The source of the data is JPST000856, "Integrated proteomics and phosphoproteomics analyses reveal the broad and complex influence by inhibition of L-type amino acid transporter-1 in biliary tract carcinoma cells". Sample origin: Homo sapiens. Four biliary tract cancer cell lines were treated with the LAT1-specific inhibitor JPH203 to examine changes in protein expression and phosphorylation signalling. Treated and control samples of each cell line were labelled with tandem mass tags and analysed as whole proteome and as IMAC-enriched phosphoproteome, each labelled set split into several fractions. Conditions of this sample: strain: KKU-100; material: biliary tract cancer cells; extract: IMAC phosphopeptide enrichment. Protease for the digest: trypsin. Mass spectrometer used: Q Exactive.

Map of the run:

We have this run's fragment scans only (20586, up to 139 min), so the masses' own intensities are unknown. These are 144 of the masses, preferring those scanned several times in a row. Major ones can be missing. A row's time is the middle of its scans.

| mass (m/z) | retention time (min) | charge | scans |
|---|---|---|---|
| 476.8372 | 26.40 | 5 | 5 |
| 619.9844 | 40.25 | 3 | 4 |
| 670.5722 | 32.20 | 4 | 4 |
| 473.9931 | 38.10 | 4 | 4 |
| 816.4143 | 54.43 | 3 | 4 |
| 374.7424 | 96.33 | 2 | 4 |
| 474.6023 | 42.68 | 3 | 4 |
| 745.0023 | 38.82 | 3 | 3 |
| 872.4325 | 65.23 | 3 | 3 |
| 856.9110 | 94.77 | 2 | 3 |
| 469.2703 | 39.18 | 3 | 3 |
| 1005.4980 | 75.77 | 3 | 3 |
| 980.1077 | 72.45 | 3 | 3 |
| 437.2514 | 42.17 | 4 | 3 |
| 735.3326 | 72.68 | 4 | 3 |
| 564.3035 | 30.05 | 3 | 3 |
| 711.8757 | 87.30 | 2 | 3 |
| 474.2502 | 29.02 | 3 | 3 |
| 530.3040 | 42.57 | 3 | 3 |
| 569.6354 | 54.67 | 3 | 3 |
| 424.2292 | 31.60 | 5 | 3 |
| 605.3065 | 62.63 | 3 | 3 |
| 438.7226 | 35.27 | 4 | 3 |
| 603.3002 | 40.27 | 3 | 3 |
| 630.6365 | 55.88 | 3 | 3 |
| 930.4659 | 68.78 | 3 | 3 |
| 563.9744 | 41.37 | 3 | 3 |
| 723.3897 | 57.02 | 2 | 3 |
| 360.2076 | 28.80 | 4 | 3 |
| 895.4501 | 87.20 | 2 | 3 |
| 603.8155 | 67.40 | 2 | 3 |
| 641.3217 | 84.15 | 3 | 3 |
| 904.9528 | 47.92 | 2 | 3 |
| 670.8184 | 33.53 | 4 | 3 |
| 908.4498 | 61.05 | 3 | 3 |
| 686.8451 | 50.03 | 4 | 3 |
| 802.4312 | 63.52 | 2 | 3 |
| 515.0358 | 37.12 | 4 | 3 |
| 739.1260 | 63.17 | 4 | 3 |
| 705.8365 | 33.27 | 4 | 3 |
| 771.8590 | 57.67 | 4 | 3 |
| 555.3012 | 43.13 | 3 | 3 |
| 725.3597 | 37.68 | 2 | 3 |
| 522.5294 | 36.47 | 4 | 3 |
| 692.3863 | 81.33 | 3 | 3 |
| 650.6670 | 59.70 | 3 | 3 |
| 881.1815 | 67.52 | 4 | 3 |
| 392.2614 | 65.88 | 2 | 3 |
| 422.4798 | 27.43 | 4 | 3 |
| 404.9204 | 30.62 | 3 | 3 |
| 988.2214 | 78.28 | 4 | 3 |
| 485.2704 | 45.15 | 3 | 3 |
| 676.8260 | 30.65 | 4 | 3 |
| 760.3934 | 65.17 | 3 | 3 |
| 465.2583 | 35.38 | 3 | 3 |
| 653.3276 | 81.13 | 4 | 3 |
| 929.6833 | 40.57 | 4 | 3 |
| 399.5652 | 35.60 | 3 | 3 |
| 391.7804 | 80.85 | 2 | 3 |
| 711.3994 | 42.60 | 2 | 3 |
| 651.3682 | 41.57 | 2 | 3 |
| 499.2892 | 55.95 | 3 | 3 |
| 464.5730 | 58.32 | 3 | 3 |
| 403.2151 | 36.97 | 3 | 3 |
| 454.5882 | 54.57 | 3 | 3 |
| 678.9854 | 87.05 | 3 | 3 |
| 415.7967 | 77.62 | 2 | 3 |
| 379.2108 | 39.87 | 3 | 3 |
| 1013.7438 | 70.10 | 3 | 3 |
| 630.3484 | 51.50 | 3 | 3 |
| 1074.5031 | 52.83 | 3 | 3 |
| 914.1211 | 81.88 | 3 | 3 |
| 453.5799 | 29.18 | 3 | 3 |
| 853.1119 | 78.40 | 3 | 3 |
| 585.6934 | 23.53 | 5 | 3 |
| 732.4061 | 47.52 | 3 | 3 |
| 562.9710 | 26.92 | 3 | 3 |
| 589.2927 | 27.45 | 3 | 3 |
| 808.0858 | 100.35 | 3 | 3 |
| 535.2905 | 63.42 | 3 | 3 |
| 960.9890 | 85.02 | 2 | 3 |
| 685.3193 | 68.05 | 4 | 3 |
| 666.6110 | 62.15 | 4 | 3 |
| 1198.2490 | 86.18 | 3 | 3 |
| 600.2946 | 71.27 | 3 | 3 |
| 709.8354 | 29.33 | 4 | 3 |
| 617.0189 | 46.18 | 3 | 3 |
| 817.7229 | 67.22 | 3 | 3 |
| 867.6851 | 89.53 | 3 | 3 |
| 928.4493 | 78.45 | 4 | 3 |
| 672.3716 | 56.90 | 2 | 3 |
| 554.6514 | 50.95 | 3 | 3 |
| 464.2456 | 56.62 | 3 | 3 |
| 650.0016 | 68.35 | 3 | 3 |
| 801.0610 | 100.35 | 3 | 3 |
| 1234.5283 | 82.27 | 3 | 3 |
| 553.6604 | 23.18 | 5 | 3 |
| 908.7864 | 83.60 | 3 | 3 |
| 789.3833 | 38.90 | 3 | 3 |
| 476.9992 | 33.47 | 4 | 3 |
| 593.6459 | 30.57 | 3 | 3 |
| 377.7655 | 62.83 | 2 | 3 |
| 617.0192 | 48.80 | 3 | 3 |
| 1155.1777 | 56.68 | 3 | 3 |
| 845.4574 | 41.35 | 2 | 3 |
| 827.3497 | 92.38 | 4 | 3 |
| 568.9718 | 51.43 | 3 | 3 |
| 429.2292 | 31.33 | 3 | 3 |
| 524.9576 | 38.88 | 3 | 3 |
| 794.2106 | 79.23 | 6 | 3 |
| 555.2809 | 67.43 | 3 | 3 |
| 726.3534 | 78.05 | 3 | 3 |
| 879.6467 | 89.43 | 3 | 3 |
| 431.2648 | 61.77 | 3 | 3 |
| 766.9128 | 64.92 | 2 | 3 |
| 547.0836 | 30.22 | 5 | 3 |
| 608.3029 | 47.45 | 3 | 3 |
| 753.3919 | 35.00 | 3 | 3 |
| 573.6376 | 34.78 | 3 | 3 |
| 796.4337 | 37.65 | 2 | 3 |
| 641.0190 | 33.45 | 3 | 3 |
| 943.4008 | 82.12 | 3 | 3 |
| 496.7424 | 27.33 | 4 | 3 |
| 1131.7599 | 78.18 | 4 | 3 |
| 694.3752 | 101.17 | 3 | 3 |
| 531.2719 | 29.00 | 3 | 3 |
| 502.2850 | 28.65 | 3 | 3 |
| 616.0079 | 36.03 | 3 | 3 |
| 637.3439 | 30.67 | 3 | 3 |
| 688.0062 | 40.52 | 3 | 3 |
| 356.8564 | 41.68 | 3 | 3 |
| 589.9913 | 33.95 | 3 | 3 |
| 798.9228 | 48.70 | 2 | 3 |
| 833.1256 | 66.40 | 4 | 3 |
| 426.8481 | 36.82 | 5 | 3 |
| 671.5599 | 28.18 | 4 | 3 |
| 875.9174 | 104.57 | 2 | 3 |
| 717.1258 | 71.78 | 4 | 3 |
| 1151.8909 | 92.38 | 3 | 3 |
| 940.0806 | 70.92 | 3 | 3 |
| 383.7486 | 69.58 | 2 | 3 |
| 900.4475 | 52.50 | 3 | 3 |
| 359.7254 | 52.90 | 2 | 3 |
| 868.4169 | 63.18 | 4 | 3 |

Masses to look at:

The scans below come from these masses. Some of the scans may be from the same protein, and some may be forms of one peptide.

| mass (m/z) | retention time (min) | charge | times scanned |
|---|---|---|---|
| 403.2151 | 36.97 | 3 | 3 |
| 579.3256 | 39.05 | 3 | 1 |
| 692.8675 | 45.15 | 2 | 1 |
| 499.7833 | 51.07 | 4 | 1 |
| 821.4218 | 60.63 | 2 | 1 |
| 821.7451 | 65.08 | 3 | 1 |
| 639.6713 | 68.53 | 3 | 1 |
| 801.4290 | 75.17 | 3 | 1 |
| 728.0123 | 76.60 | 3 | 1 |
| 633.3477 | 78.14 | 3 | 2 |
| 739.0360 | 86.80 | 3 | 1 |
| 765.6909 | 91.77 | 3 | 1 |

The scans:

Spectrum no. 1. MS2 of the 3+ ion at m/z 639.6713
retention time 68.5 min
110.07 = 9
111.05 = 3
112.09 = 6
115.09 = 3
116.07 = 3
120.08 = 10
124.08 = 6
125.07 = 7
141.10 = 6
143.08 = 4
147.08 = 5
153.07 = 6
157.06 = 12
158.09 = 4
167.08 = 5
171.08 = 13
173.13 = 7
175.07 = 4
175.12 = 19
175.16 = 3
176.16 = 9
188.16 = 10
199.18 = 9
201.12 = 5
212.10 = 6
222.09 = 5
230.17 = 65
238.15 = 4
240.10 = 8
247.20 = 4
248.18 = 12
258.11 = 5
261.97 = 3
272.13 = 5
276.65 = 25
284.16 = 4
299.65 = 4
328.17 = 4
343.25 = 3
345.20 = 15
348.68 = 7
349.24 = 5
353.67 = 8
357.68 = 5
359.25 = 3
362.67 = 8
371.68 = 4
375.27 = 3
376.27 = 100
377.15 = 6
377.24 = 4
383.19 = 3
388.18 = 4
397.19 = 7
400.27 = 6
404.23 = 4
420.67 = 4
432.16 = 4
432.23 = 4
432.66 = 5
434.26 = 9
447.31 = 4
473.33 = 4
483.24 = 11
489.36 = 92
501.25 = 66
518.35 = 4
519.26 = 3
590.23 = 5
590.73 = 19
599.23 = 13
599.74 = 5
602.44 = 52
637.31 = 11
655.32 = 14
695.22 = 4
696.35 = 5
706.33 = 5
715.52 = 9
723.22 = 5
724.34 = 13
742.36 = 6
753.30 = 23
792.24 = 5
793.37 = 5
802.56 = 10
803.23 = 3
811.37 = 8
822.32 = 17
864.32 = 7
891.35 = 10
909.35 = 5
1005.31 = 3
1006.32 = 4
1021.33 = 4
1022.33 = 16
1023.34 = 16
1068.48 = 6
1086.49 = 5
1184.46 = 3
Top candidate: (tmt)-DSS(ph)PGSSSTSLLIK(tmt) (confidence 0.98)
Protein: M-phase phosphoprotein 9 (MPHOSPH9, Q99550)
Peaks accounted for:
376.27,y(1) +K(tmt)
489.36,y(2) +I
602.44,y(3) +L
715.52,y(4) +L
802.56,y(5) +S
345.20,b(1) +(tmt)-D
432.23,b(2) +S
599.23,b(3) +S(ph)
753.30,b(5) +PG
359.25,y(1)-NH3
501.25,b(3)-H3PO4
655.32,b(5)-H3PO4
742.36,b(6)-H3PO4
822.32,b(6)-H2O
909.35,b(7)-H2O
1184.46,b(10)-H2O
404.23,a(2)
147.08,int SS-CO
157.06,int SS-H2O
173.13,int SL-CO
175.07,int SS
201.12,int SL
230.17,intact tag

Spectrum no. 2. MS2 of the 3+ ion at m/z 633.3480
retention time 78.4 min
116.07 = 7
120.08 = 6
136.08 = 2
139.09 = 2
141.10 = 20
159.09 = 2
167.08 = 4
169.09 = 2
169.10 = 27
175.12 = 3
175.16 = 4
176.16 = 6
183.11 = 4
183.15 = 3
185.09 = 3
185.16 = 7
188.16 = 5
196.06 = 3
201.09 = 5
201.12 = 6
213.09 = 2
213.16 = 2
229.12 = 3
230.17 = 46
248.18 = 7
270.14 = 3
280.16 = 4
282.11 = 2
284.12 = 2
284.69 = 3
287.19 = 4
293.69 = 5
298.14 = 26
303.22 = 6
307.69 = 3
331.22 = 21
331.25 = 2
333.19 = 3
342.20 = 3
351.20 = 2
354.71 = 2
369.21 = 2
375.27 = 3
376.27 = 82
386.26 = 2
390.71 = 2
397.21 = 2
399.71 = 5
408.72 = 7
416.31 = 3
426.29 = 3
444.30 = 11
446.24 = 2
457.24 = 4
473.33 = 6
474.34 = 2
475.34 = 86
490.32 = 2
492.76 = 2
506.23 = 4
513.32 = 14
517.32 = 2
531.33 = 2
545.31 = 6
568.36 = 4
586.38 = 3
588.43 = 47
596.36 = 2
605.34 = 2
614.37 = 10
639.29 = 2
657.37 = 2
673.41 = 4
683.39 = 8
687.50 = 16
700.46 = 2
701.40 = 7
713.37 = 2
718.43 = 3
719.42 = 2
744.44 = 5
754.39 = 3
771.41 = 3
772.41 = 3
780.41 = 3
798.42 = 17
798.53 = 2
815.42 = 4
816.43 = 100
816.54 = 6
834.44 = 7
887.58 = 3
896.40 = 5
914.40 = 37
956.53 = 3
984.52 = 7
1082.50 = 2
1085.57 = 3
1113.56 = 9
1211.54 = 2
Top candidate: (tmt)-TIST(ph)SDPAEVLVK(tmt) (confidence 0.70) / (tmt)-TIS(ph)TSDPAEVLVK(tmt) (confidence 0.20) / (tmt)-TISTS(ph)DPAEVLVK(tmt) (confidence 0.05)
These differ only in where the modification sits.
Protein: Protein LYRIC (MTDH, Q86UE4)
Peaks accounted for, taking the likeliest candidate:
376.27,y(1) +K(tmt)
475.34,y(2) +V
588.43,y(3) +L
687.50,y(4) +V
816.54,y(5) +E
887.58,y(6) +A
331.22,b(1) +(tmt)-T
444.30,b(2) +I
531.33,b(3) +S
914.40,b(6) +T(ph)SD
1082.50,b(8) +PA
1211.54,b(9) +E
798.53,y(5)-H2O
426.29,b(2)-H2O
513.32,b(3)-H2O
614.37,b(4)-H3PO4
701.40,b(5)-H3PO4
816.43,b(6)-H3PO4
896.40,b(6)-H2O
984.52,b(8)-H3PO4
1113.56,b(9)-H3PO4
303.22,a(1)
416.31,a(2)
141.10,int PA-CO
169.10,int PA
183.11,int IS-H2O
185.09,int DP-CO
185.16,int VL-CO
201.09,int AE
201.12,int IS
213.09,int DP
213.16,int VL
229.12,int EV
284.12,int DPA
298.14,int PAE
342.20,int EVL
397.21,int PAEV
230.17,intact tag

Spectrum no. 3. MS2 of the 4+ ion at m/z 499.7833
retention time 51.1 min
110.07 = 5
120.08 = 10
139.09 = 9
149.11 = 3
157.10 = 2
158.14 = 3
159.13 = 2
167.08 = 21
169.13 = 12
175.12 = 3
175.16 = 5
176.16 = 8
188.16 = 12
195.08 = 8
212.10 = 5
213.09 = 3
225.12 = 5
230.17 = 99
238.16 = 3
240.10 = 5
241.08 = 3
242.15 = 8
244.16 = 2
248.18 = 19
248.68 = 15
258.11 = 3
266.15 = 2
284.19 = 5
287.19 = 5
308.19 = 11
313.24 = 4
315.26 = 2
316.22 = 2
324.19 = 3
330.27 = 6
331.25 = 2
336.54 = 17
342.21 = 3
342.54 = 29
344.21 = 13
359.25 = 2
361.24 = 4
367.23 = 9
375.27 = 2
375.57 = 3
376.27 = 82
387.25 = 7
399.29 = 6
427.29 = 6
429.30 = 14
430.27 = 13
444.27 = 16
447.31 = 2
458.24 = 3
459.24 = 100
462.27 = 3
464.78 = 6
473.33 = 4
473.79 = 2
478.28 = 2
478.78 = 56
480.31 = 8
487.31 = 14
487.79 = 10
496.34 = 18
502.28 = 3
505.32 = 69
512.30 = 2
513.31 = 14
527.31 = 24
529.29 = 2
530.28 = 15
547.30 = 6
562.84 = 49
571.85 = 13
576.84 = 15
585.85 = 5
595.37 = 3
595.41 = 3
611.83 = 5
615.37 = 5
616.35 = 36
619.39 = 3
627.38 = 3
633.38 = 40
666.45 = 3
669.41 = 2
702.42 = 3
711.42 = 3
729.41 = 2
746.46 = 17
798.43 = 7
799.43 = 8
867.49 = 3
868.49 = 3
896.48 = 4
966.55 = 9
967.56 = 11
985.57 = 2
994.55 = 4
Top candidate: (tmt)-GGDAK(tmt)S(ph)PVLQEK(tmt) (confidence 0.99)
Protein: Zinc finger protein 316 (ZNF316, A6NFI3)
Peaks accounted for:
376.27,y(1) +K(tmt)
505.32,y(2) +E
633.38,y(3) +Q
746.46,y(4) +L
287.19,b(1) +(tmt)-G
344.21,b(2) +G
459.24,b(3) +D
530.28,b(4) +A
444.27,b(5)^2 +K(tmt)
359.25,y(1)-NH3
487.31,y(2)-H2O
244.16,y(2)-H2O^2
615.37,y(3)-H2O
616.35,y(3)-NH3
308.19,y(3)-H2O^2
478.78,b(6)-H3PO4^2
527.31,b(7)-H3PO4^2
576.84,b(8)-H3PO4^2
316.22,a(2)
502.28,a(4)
240.10,int QE-H2O
242.15,int LQ
258.11,int QE
429.30,int AK(tmt)
230.17,intact tag

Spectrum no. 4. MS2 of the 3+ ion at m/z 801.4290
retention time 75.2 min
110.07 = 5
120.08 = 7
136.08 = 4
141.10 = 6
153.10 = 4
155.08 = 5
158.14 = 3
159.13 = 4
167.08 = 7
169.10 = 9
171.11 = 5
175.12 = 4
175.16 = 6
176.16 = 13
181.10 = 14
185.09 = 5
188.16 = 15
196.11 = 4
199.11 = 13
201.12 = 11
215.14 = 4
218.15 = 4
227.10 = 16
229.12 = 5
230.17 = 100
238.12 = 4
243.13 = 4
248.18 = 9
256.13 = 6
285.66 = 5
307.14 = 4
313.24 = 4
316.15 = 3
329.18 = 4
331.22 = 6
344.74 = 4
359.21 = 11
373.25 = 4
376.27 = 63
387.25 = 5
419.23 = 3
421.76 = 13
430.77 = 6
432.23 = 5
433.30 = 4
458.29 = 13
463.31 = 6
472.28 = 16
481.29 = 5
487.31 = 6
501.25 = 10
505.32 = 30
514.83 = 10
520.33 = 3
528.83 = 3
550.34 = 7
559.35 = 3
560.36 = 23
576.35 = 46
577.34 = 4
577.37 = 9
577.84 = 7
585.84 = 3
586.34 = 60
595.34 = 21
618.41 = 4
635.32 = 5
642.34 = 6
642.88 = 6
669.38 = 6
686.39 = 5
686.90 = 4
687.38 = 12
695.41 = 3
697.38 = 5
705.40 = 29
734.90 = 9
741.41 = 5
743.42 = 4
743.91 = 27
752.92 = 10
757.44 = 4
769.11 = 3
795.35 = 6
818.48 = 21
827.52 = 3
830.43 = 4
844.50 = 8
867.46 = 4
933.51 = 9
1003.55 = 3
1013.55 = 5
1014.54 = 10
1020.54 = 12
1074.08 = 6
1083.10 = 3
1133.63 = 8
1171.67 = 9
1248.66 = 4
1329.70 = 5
Top candidate: (tmt)-EK(tmt)GS(ph)TLDLSDLEAEK(tmt) (confidence 0.70) / (tmt)-EK(tmt)GST(ph)LDLSDLEAEK(tmt) (confidence 0.25)
These differ only in where the modification sits.
Protein: Stearoyl-CoA desaturase (SCD, O00767)
Peaks accounted for, taking the likeliest candidate:
376.27,y(1) +K(tmt)
505.32,y(2) +E
576.35,y(3) +A
705.40,y(4) +E
818.48,y(5) +L
933.51,y(6) +D
1020.54,y(7) +S
1133.63,y(8) +L
1248.66,y(9) +D
359.21,b(1) +(tmt)-E
387.25,b(3)^2 +K(tmt)G
635.32,b(7)^2
487.31,y(2)-H2O
687.38,y(4)-H2O
421.76,b(4)-H3PO4^2
472.28,b(5)-H3PO4^2
528.83,b(6)-H3PO4^2
1171.67,b(7)-H3PO4
586.34,b(7)-H3PO4^2
642.88,b(8)-H3PO4^2
686.39,b(9)-H3PO4^2
743.91,b(10)-H3PO4^2
331.22,a(1)
201.12,int LS
215.14,int TL
229.12,int LD
243.13,int LE
316.15,int DLS
230.17,intact tag

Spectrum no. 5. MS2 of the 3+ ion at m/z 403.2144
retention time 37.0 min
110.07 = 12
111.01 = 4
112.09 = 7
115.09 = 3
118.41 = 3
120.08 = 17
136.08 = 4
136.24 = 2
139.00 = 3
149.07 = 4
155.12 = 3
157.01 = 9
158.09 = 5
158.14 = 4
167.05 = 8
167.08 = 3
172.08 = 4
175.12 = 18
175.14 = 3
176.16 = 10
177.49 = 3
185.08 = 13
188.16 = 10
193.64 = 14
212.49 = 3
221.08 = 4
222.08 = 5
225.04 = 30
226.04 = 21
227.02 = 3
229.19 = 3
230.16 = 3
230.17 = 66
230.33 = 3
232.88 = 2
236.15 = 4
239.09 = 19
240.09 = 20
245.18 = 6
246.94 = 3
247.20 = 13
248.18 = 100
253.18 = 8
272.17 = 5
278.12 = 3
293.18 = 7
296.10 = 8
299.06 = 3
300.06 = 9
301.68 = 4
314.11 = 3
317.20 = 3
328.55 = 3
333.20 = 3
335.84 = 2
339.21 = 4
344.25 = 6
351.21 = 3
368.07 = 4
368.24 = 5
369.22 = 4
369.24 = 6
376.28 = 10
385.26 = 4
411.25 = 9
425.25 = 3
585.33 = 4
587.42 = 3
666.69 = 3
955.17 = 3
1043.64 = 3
Top candidate: unknown

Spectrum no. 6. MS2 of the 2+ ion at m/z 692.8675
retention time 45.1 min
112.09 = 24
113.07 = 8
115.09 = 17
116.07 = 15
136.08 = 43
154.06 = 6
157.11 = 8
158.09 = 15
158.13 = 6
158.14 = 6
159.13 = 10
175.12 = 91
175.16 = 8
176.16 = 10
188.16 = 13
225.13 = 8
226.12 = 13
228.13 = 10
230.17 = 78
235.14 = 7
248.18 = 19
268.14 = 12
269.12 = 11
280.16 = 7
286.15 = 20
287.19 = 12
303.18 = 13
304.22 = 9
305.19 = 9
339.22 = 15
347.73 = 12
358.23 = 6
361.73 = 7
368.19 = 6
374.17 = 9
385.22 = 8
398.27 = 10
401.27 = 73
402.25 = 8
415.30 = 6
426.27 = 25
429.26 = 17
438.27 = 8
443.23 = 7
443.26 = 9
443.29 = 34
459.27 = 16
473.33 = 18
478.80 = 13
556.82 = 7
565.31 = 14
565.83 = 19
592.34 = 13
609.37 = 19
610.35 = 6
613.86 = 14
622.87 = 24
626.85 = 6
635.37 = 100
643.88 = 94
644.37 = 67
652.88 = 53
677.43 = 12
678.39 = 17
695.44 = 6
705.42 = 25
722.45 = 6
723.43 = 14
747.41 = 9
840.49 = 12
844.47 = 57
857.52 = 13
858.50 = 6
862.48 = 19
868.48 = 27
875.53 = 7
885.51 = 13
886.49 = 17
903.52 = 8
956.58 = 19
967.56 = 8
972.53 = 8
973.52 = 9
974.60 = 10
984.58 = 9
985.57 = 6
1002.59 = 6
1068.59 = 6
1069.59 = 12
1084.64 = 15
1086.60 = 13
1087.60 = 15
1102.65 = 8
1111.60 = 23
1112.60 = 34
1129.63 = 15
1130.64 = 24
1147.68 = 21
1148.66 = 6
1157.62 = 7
Top candidate: (tmt)-GRPS(ph)LYVQR (confidence 0.99)
Protein: Mitotic interactor and substrate of PLK1 (MISP, Q8IVT2)
Peaks accounted for:
175.12,y(1) +R
303.18,y(2) +Q
402.25,y(3) +V
565.31,y(4) +Y
678.39,y(5) +L
287.19,b(1) +(tmt)-G
443.29,b(2) +R
157.11,y(1)-H2O
158.09,y(1)-NH3
286.15,y(2)-NH3
385.22,y(3)-NH3
747.41,y(6)-H3PO4
844.47,y(7)-H3PO4
426.27,b(2)-NH3
609.37,b(4)-H3PO4
305.19,b(4)-H3PO4^2
722.45,b(5)-H3PO4
361.73,b(5)-H3PO4^2
885.51,b(6)-H3PO4
443.26,b(6)-H3PO4^2
984.58,b(7)-H3PO4
556.82,b(8)-H3PO4^2
415.30,a(2)
643.88,precursor-H3PO4^2
112.09,imm R-NH3
136.08,imm Y
230.17,intact tag

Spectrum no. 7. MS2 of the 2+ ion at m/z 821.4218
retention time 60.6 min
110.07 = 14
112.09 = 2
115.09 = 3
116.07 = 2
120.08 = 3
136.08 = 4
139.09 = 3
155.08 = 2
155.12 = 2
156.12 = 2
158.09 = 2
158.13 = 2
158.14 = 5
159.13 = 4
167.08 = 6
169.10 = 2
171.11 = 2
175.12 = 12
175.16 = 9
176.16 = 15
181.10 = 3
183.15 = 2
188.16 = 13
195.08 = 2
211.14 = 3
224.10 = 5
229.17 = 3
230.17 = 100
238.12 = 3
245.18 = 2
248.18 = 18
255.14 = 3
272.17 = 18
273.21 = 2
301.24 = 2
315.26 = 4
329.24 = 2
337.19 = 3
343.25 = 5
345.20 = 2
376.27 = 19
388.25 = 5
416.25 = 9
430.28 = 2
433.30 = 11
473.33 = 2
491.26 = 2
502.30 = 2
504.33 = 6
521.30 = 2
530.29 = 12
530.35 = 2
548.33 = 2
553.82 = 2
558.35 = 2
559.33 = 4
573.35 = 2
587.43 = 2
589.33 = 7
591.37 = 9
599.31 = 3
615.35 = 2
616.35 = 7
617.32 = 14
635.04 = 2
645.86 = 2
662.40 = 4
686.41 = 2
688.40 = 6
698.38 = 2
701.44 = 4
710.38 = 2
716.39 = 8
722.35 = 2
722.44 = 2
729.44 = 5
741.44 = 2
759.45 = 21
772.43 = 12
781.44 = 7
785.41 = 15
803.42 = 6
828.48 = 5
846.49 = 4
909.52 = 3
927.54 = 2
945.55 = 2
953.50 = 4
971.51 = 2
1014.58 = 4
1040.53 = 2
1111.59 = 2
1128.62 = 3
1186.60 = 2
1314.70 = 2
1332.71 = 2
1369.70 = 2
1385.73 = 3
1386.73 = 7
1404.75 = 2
Top candidate: (tmt)-WNSVS(ph)PASAGK(tmt) (confidence 0.99)
Protein: Protein LYRIC (MTDH, Q86UE4)
Peaks accounted for:
376.27,y(1) +K(tmt)
433.30,y(2) +G
504.33,y(3) +A
591.37,y(4) +S
662.40,y(5) +A
759.45,y(6) +P
416.25,b(1) +(tmt)-W
530.29,b(2) +N
617.32,b(3) +S
716.39,b(4) +V
573.35,y(4)-H2O
741.44,y(6)-H2O
828.48,y(7)-H3PO4
927.54,y(8)-H3PO4
1014.58,y(9)-H3PO4
1128.62,y(10)-H3PO4
599.31,b(3)-H2O
698.38,b(4)-H2O
785.41,b(5)-H3PO4
953.50,b(7)-H3PO4
1040.53,b(8)-H3PO4
388.25,a(1)
502.30,a(2)
589.33,a(3)
688.40,a(4)
772.43,precursor-H3PO4^2
230.17,intact tag

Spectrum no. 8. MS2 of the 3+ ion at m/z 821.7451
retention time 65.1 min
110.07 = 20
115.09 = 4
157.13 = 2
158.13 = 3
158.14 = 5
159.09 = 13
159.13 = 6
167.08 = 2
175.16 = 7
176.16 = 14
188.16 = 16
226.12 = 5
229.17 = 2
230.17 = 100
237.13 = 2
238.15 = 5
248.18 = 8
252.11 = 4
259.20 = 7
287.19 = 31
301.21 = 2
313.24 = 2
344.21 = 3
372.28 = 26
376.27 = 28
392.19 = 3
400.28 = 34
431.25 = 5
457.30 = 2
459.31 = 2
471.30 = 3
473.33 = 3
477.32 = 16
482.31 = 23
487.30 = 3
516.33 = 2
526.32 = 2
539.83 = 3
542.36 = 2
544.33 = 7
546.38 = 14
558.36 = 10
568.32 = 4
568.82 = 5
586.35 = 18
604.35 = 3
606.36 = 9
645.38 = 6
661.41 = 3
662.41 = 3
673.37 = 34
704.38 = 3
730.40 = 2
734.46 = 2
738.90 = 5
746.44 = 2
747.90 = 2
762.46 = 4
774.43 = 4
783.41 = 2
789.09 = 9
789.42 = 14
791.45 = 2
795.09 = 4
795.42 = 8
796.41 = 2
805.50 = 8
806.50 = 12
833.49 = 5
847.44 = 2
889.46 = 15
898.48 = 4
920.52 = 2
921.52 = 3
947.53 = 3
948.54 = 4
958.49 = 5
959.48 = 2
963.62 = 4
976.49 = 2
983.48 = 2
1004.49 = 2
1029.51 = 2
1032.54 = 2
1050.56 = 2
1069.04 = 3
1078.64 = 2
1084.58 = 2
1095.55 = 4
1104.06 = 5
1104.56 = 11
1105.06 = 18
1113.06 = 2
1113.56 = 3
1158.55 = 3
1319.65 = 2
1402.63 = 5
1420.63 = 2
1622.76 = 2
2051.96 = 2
Top candidate: (tmt)-GLWSTDS(ph)AEEDK(tmt)ETK(tmt) (confidence 0.99)
Protein: M-phase phosphoprotein 8 (MPHOSPH8, Q99549)
Peaks accounted for:
376.27,y(1) +K(tmt)
477.32,y(2) +T
606.36,y(3) +E
963.62,y(4) +K(tmt)
482.31,y(4)^2
1078.64,y(5) +D
539.83,y(5)^2
604.35,y(6)^2 +E
704.38,y(8)^2 +AE
287.19,b(1) +(tmt)-G
400.28,b(2) +L
586.35,b(3) +W
774.43,b(5) +ST
889.46,b(6) +D
459.31,y(2)-H2O
738.90,y(9)-H3PO4^2
796.41,y(10)-H3PO4^2
958.49,b(7)-H3PO4
1029.51,b(8)-H3PO4
1158.55,b(9)-H3PO4
1402.63,b(11)-H3PO4
259.20,a(1)
372.28,a(2)
558.36,a(3)
746.44,a(5)
789.09,precursor-H3PO4^3
159.09,imm W
230.17,intact tag
789.42,precursor-H3PO4^3+i

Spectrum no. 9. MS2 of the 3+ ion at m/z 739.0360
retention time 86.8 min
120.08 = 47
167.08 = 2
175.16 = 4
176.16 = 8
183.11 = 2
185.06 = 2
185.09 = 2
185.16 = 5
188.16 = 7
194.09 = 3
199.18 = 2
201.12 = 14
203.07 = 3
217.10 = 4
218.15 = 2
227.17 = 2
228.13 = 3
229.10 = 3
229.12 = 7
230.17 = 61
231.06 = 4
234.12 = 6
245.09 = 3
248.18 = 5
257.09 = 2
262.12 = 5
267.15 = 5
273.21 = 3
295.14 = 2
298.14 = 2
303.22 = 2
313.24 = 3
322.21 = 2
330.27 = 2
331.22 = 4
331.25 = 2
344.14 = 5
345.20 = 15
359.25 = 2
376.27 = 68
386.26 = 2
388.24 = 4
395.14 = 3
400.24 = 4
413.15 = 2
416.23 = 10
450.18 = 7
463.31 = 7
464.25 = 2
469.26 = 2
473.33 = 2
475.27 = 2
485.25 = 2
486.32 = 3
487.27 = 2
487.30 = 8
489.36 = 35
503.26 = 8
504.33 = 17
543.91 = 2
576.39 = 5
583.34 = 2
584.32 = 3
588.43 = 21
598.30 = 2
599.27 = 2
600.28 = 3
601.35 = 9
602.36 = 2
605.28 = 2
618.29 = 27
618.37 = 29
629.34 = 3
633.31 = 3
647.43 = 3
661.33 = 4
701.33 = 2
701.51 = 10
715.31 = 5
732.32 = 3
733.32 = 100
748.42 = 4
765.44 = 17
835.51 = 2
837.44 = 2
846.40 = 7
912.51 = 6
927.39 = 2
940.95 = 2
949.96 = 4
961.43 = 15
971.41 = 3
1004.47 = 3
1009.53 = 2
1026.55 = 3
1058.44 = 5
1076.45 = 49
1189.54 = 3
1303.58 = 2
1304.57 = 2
Top candidate: (tmt)-DASDDLDDLNFFNQK(tmt) (confidence 0.99)
Protein: Eukaryotic translation initiation factor 2 subunit 2 (EIF2S2, P20042)
Peaks accounted for:
376.27,y(1) +K(tmt)
504.33,y(2) +Q
618.37,y(3) +N
765.44,y(4) +F
912.51,y(5) +F
1026.55,y(6) +N
345.20,b(1) +(tmt)-D
416.23,b(2) +A
503.26,b(3) +S
618.29,b(4) +D
733.32,b(5) +D
846.40,b(6) +L
961.43,b(7) +D
1076.45,b(8) +D
1189.54,b(9) +L
1303.58,b(10) +N
359.25,y(1)-NH3
486.32,y(2)-H2O
487.30,y(2)-NH3
601.35,y(3)-NH3
748.42,y(4)-NH3
1009.53,y(6)-NH3
485.25,b(3)-H2O
600.28,b(4)-H2O
715.31,b(5)-H2O
1058.44,b(8)-H2O
388.24,a(2)
475.27,a(3)
185.06,int SD-H2O
201.12,int DL-CO
203.07,int SD
228.13,int LN
229.12,int DL
231.06,int DD
234.12,int NF-CO
262.12,int NF
267.15,int FF-CO
295.14,int FF
344.14,int DDL
120.08,imm F
230.17,intact tag
1304.57,b(10)+i

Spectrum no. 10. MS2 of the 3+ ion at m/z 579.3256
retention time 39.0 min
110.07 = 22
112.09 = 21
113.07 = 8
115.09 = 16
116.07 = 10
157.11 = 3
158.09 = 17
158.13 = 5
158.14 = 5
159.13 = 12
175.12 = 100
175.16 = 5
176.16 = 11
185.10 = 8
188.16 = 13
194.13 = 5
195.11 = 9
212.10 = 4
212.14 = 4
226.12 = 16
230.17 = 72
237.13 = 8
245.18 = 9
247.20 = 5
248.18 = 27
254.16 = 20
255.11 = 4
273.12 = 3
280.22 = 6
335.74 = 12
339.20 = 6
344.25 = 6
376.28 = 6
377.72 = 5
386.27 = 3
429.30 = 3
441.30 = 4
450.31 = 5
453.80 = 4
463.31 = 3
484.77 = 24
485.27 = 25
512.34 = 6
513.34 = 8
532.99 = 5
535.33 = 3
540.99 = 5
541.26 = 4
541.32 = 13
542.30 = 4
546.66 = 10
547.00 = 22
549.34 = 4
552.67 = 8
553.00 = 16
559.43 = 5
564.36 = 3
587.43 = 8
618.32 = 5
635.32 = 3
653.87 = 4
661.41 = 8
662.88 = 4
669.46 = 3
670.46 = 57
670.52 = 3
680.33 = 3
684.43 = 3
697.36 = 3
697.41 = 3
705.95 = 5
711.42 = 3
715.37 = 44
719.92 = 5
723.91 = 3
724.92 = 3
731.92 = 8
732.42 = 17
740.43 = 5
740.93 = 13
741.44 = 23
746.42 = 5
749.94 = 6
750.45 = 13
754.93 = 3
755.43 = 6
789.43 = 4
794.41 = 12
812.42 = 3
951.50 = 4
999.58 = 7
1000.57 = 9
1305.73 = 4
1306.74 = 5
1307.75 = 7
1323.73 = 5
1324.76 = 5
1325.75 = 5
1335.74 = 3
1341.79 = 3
Top candidate: (tmt)-K(tmt)T(ph)PRPQLSDR (confidence 0.99)
Protein: Atypical kinase COQ8B, mitochondrial (COQ8B, Q96D53)
Peaks accounted for:
175.12,y(1) +R
618.32,y(5)
715.37,y(6) +P
484.77,y(8)^2 +PR
587.43,b(1) +(tmt)-K(tmt)
723.91,b(8)^2
157.11,y(1)-H2O
158.09,y(1)-NH3
273.12,y(2)-NH3
697.36,y(6)-H2O
951.50,y(8)-NH3
670.46,b(2)-H3PO4
335.74,b(2)-H3PO4^2
1341.79,b(7)-H2O
559.43,a(1)
546.66,precursor-H3PO4^3
339.20,int PQL
541.26,int PQLSD
112.09,imm R-NH3
230.17,intact tag
485.27,y(8)^2+i

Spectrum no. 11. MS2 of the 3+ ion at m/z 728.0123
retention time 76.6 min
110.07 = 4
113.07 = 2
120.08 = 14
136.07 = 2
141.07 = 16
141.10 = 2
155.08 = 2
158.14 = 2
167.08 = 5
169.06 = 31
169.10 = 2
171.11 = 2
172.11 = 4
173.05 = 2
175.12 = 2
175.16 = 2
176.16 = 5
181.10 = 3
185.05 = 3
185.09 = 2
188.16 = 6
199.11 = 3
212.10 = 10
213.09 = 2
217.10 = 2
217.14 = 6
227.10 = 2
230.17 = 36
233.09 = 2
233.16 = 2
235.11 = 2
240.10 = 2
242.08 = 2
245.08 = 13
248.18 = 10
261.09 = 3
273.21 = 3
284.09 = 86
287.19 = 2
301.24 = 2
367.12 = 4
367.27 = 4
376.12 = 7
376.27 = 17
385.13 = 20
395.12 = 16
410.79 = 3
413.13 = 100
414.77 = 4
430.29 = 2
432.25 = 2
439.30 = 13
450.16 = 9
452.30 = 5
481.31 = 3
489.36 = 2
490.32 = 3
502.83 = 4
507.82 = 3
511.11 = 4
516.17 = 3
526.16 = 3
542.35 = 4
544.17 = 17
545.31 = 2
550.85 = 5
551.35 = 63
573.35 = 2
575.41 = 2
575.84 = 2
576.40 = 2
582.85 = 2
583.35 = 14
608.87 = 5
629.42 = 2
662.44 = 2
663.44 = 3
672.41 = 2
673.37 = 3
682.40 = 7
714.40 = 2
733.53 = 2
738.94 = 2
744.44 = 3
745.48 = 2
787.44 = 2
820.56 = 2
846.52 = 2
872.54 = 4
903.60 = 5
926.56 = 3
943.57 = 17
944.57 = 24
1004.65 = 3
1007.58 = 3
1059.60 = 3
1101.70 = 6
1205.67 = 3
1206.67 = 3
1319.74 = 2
Top candidate: (ac)-S(ph)GDEMIFDPTM(ox)SK(tmt)K(tmt) (confidence 0.99)
Protein: Eukaryotic translation initiation factor 2 subunit 2 (EIF2S2, P20042)
Peaks accounted for:
376.27,y(1) +K(tmt)
733.53,y(2) +K(tmt)
367.27,y(2)^2
820.56,y(3) +S
410.79,y(3)^2
583.35,y(6)^2 +PTM(ox)
714.40,y(8)^2 +FD
511.11,b(4)
903.60,y(4)-CH4SO
1004.65,y(5)-CH4SO
1101.70,y(6)-CH4SO
551.35,y(6)-CH4SO^2
682.40,y(8)-CH4SO^2
169.06,b(2)-H3PO4
284.09,b(3)-H3PO4
413.13,b(4)-H3PO4
544.17,b(5)-H3PO4
376.12,int DEM
120.08,imm F
230.17,intact tag

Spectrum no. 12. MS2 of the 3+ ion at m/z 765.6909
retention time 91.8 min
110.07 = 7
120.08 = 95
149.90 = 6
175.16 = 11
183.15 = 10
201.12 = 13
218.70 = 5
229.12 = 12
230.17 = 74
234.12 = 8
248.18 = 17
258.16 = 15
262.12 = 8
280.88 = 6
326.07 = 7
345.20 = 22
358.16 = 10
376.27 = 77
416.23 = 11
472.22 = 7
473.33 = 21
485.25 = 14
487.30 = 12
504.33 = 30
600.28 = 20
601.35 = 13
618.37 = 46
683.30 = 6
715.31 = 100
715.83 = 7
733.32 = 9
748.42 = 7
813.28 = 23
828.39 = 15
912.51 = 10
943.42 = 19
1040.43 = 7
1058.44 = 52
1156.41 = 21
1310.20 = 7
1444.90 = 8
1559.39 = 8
Against scan 9, this peptide measures about 79.96 Da heavier. Shared peaks include that scan's b(1), b(2), y(1), y(2), y(3) and y(5). Moved by the same mass: that scan's b(5) to 813.28, b(8) to 1156.41.
Top candidate: (tmt)-DAS(ph)DDLDDLNFFNQK(tmt) (confidence 0.99)
Protein: Eukaryotic translation initiation factor 2 subunit 2 (EIF2S2, P20042)
Peaks accounted for:
376.27,y(1) +K(tmt)
504.33,y(2) +Q
618.37,y(3) +N
912.51,y(5) +FF
345.20,b(1) +(tmt)-D
416.23,b(2) +A
813.28,b(5) +S(ph)DD
1156.41,b(8) +LDD
487.30,y(2)-NH3
601.35,y(3)-NH3
748.42,y(4)-NH3
485.25,b(3)-H3PO4
600.28,b(4)-H3PO4
715.31,b(5)-H3PO4
828.39,b(6)-H3PO4
943.42,b(7)-H3PO4
1058.44,b(8)-H3PO4
201.12,int DL-CO
229.12,int DL
234.12,int NF-CO
262.12,int NF
120.08,imm F
230.17,intact tag

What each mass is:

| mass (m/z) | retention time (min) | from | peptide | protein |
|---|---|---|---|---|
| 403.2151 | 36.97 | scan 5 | no label | - |
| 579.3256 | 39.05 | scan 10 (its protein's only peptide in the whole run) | (tmt)-K(tmt)T(ph)PRPQLSDR | COQ8B (rests on one peptide) |
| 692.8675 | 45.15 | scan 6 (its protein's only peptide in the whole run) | (tmt)-GRPS(ph)LYVQR | MISP (rests on one peptide) |
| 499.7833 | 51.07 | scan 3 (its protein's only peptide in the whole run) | (tmt)-GGDAK(tmt)S(ph)PVLQEK(tmt) | ZNF316 (rests on one peptide) |
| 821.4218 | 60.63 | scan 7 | (tmt)-WNSVS(ph)PASAGK(tmt) | MTDH |
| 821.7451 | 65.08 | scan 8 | (tmt)-GLWSTDS(ph)AEEDK(tmt)ETK(tmt) | MPHOSPH8 |
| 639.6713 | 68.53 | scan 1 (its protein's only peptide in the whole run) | (tmt)-DSS(ph)PGSSSTSLLIK(tmt) | MPHOSPH9 (rests on one peptide) |
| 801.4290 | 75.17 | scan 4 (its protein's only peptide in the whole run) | (tmt)-EK(tmt)GS(ph)TLDLSDLEAEK(tmt) (site uncertain) | SCD (rests on one peptide) |
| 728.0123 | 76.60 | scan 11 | (ac)-S(ph)GDEMIFDPTM(ox)SK(tmt)K(tmt) | EIF2S2 |
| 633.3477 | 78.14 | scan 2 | (tmt)-TIST(ph)SDPAEVLVK(tmt) (site uncertain) | MTDH |
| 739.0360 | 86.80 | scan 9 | (tmt)-DASDDLDDLNFFNQK(tmt) | EIF2S2 |
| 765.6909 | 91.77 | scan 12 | (tmt)-DAS(ph)DDLDDLNFFNQK(tmt) | EIF2S2 |

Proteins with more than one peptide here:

- Scans 2 and 7: 2 peptides of Protein LYRIC (MTDH, Q86UE4). These scans cover residues 304-314 and 492-504 of its 582 residues.
- Scans 9, 11 and 12: 2 peptides of Eukaryotic translation initiation factor 2 subunit 2 (EIF2S2, P20042). These scans cover residues 2-15 and 65-79 of its 333 residues.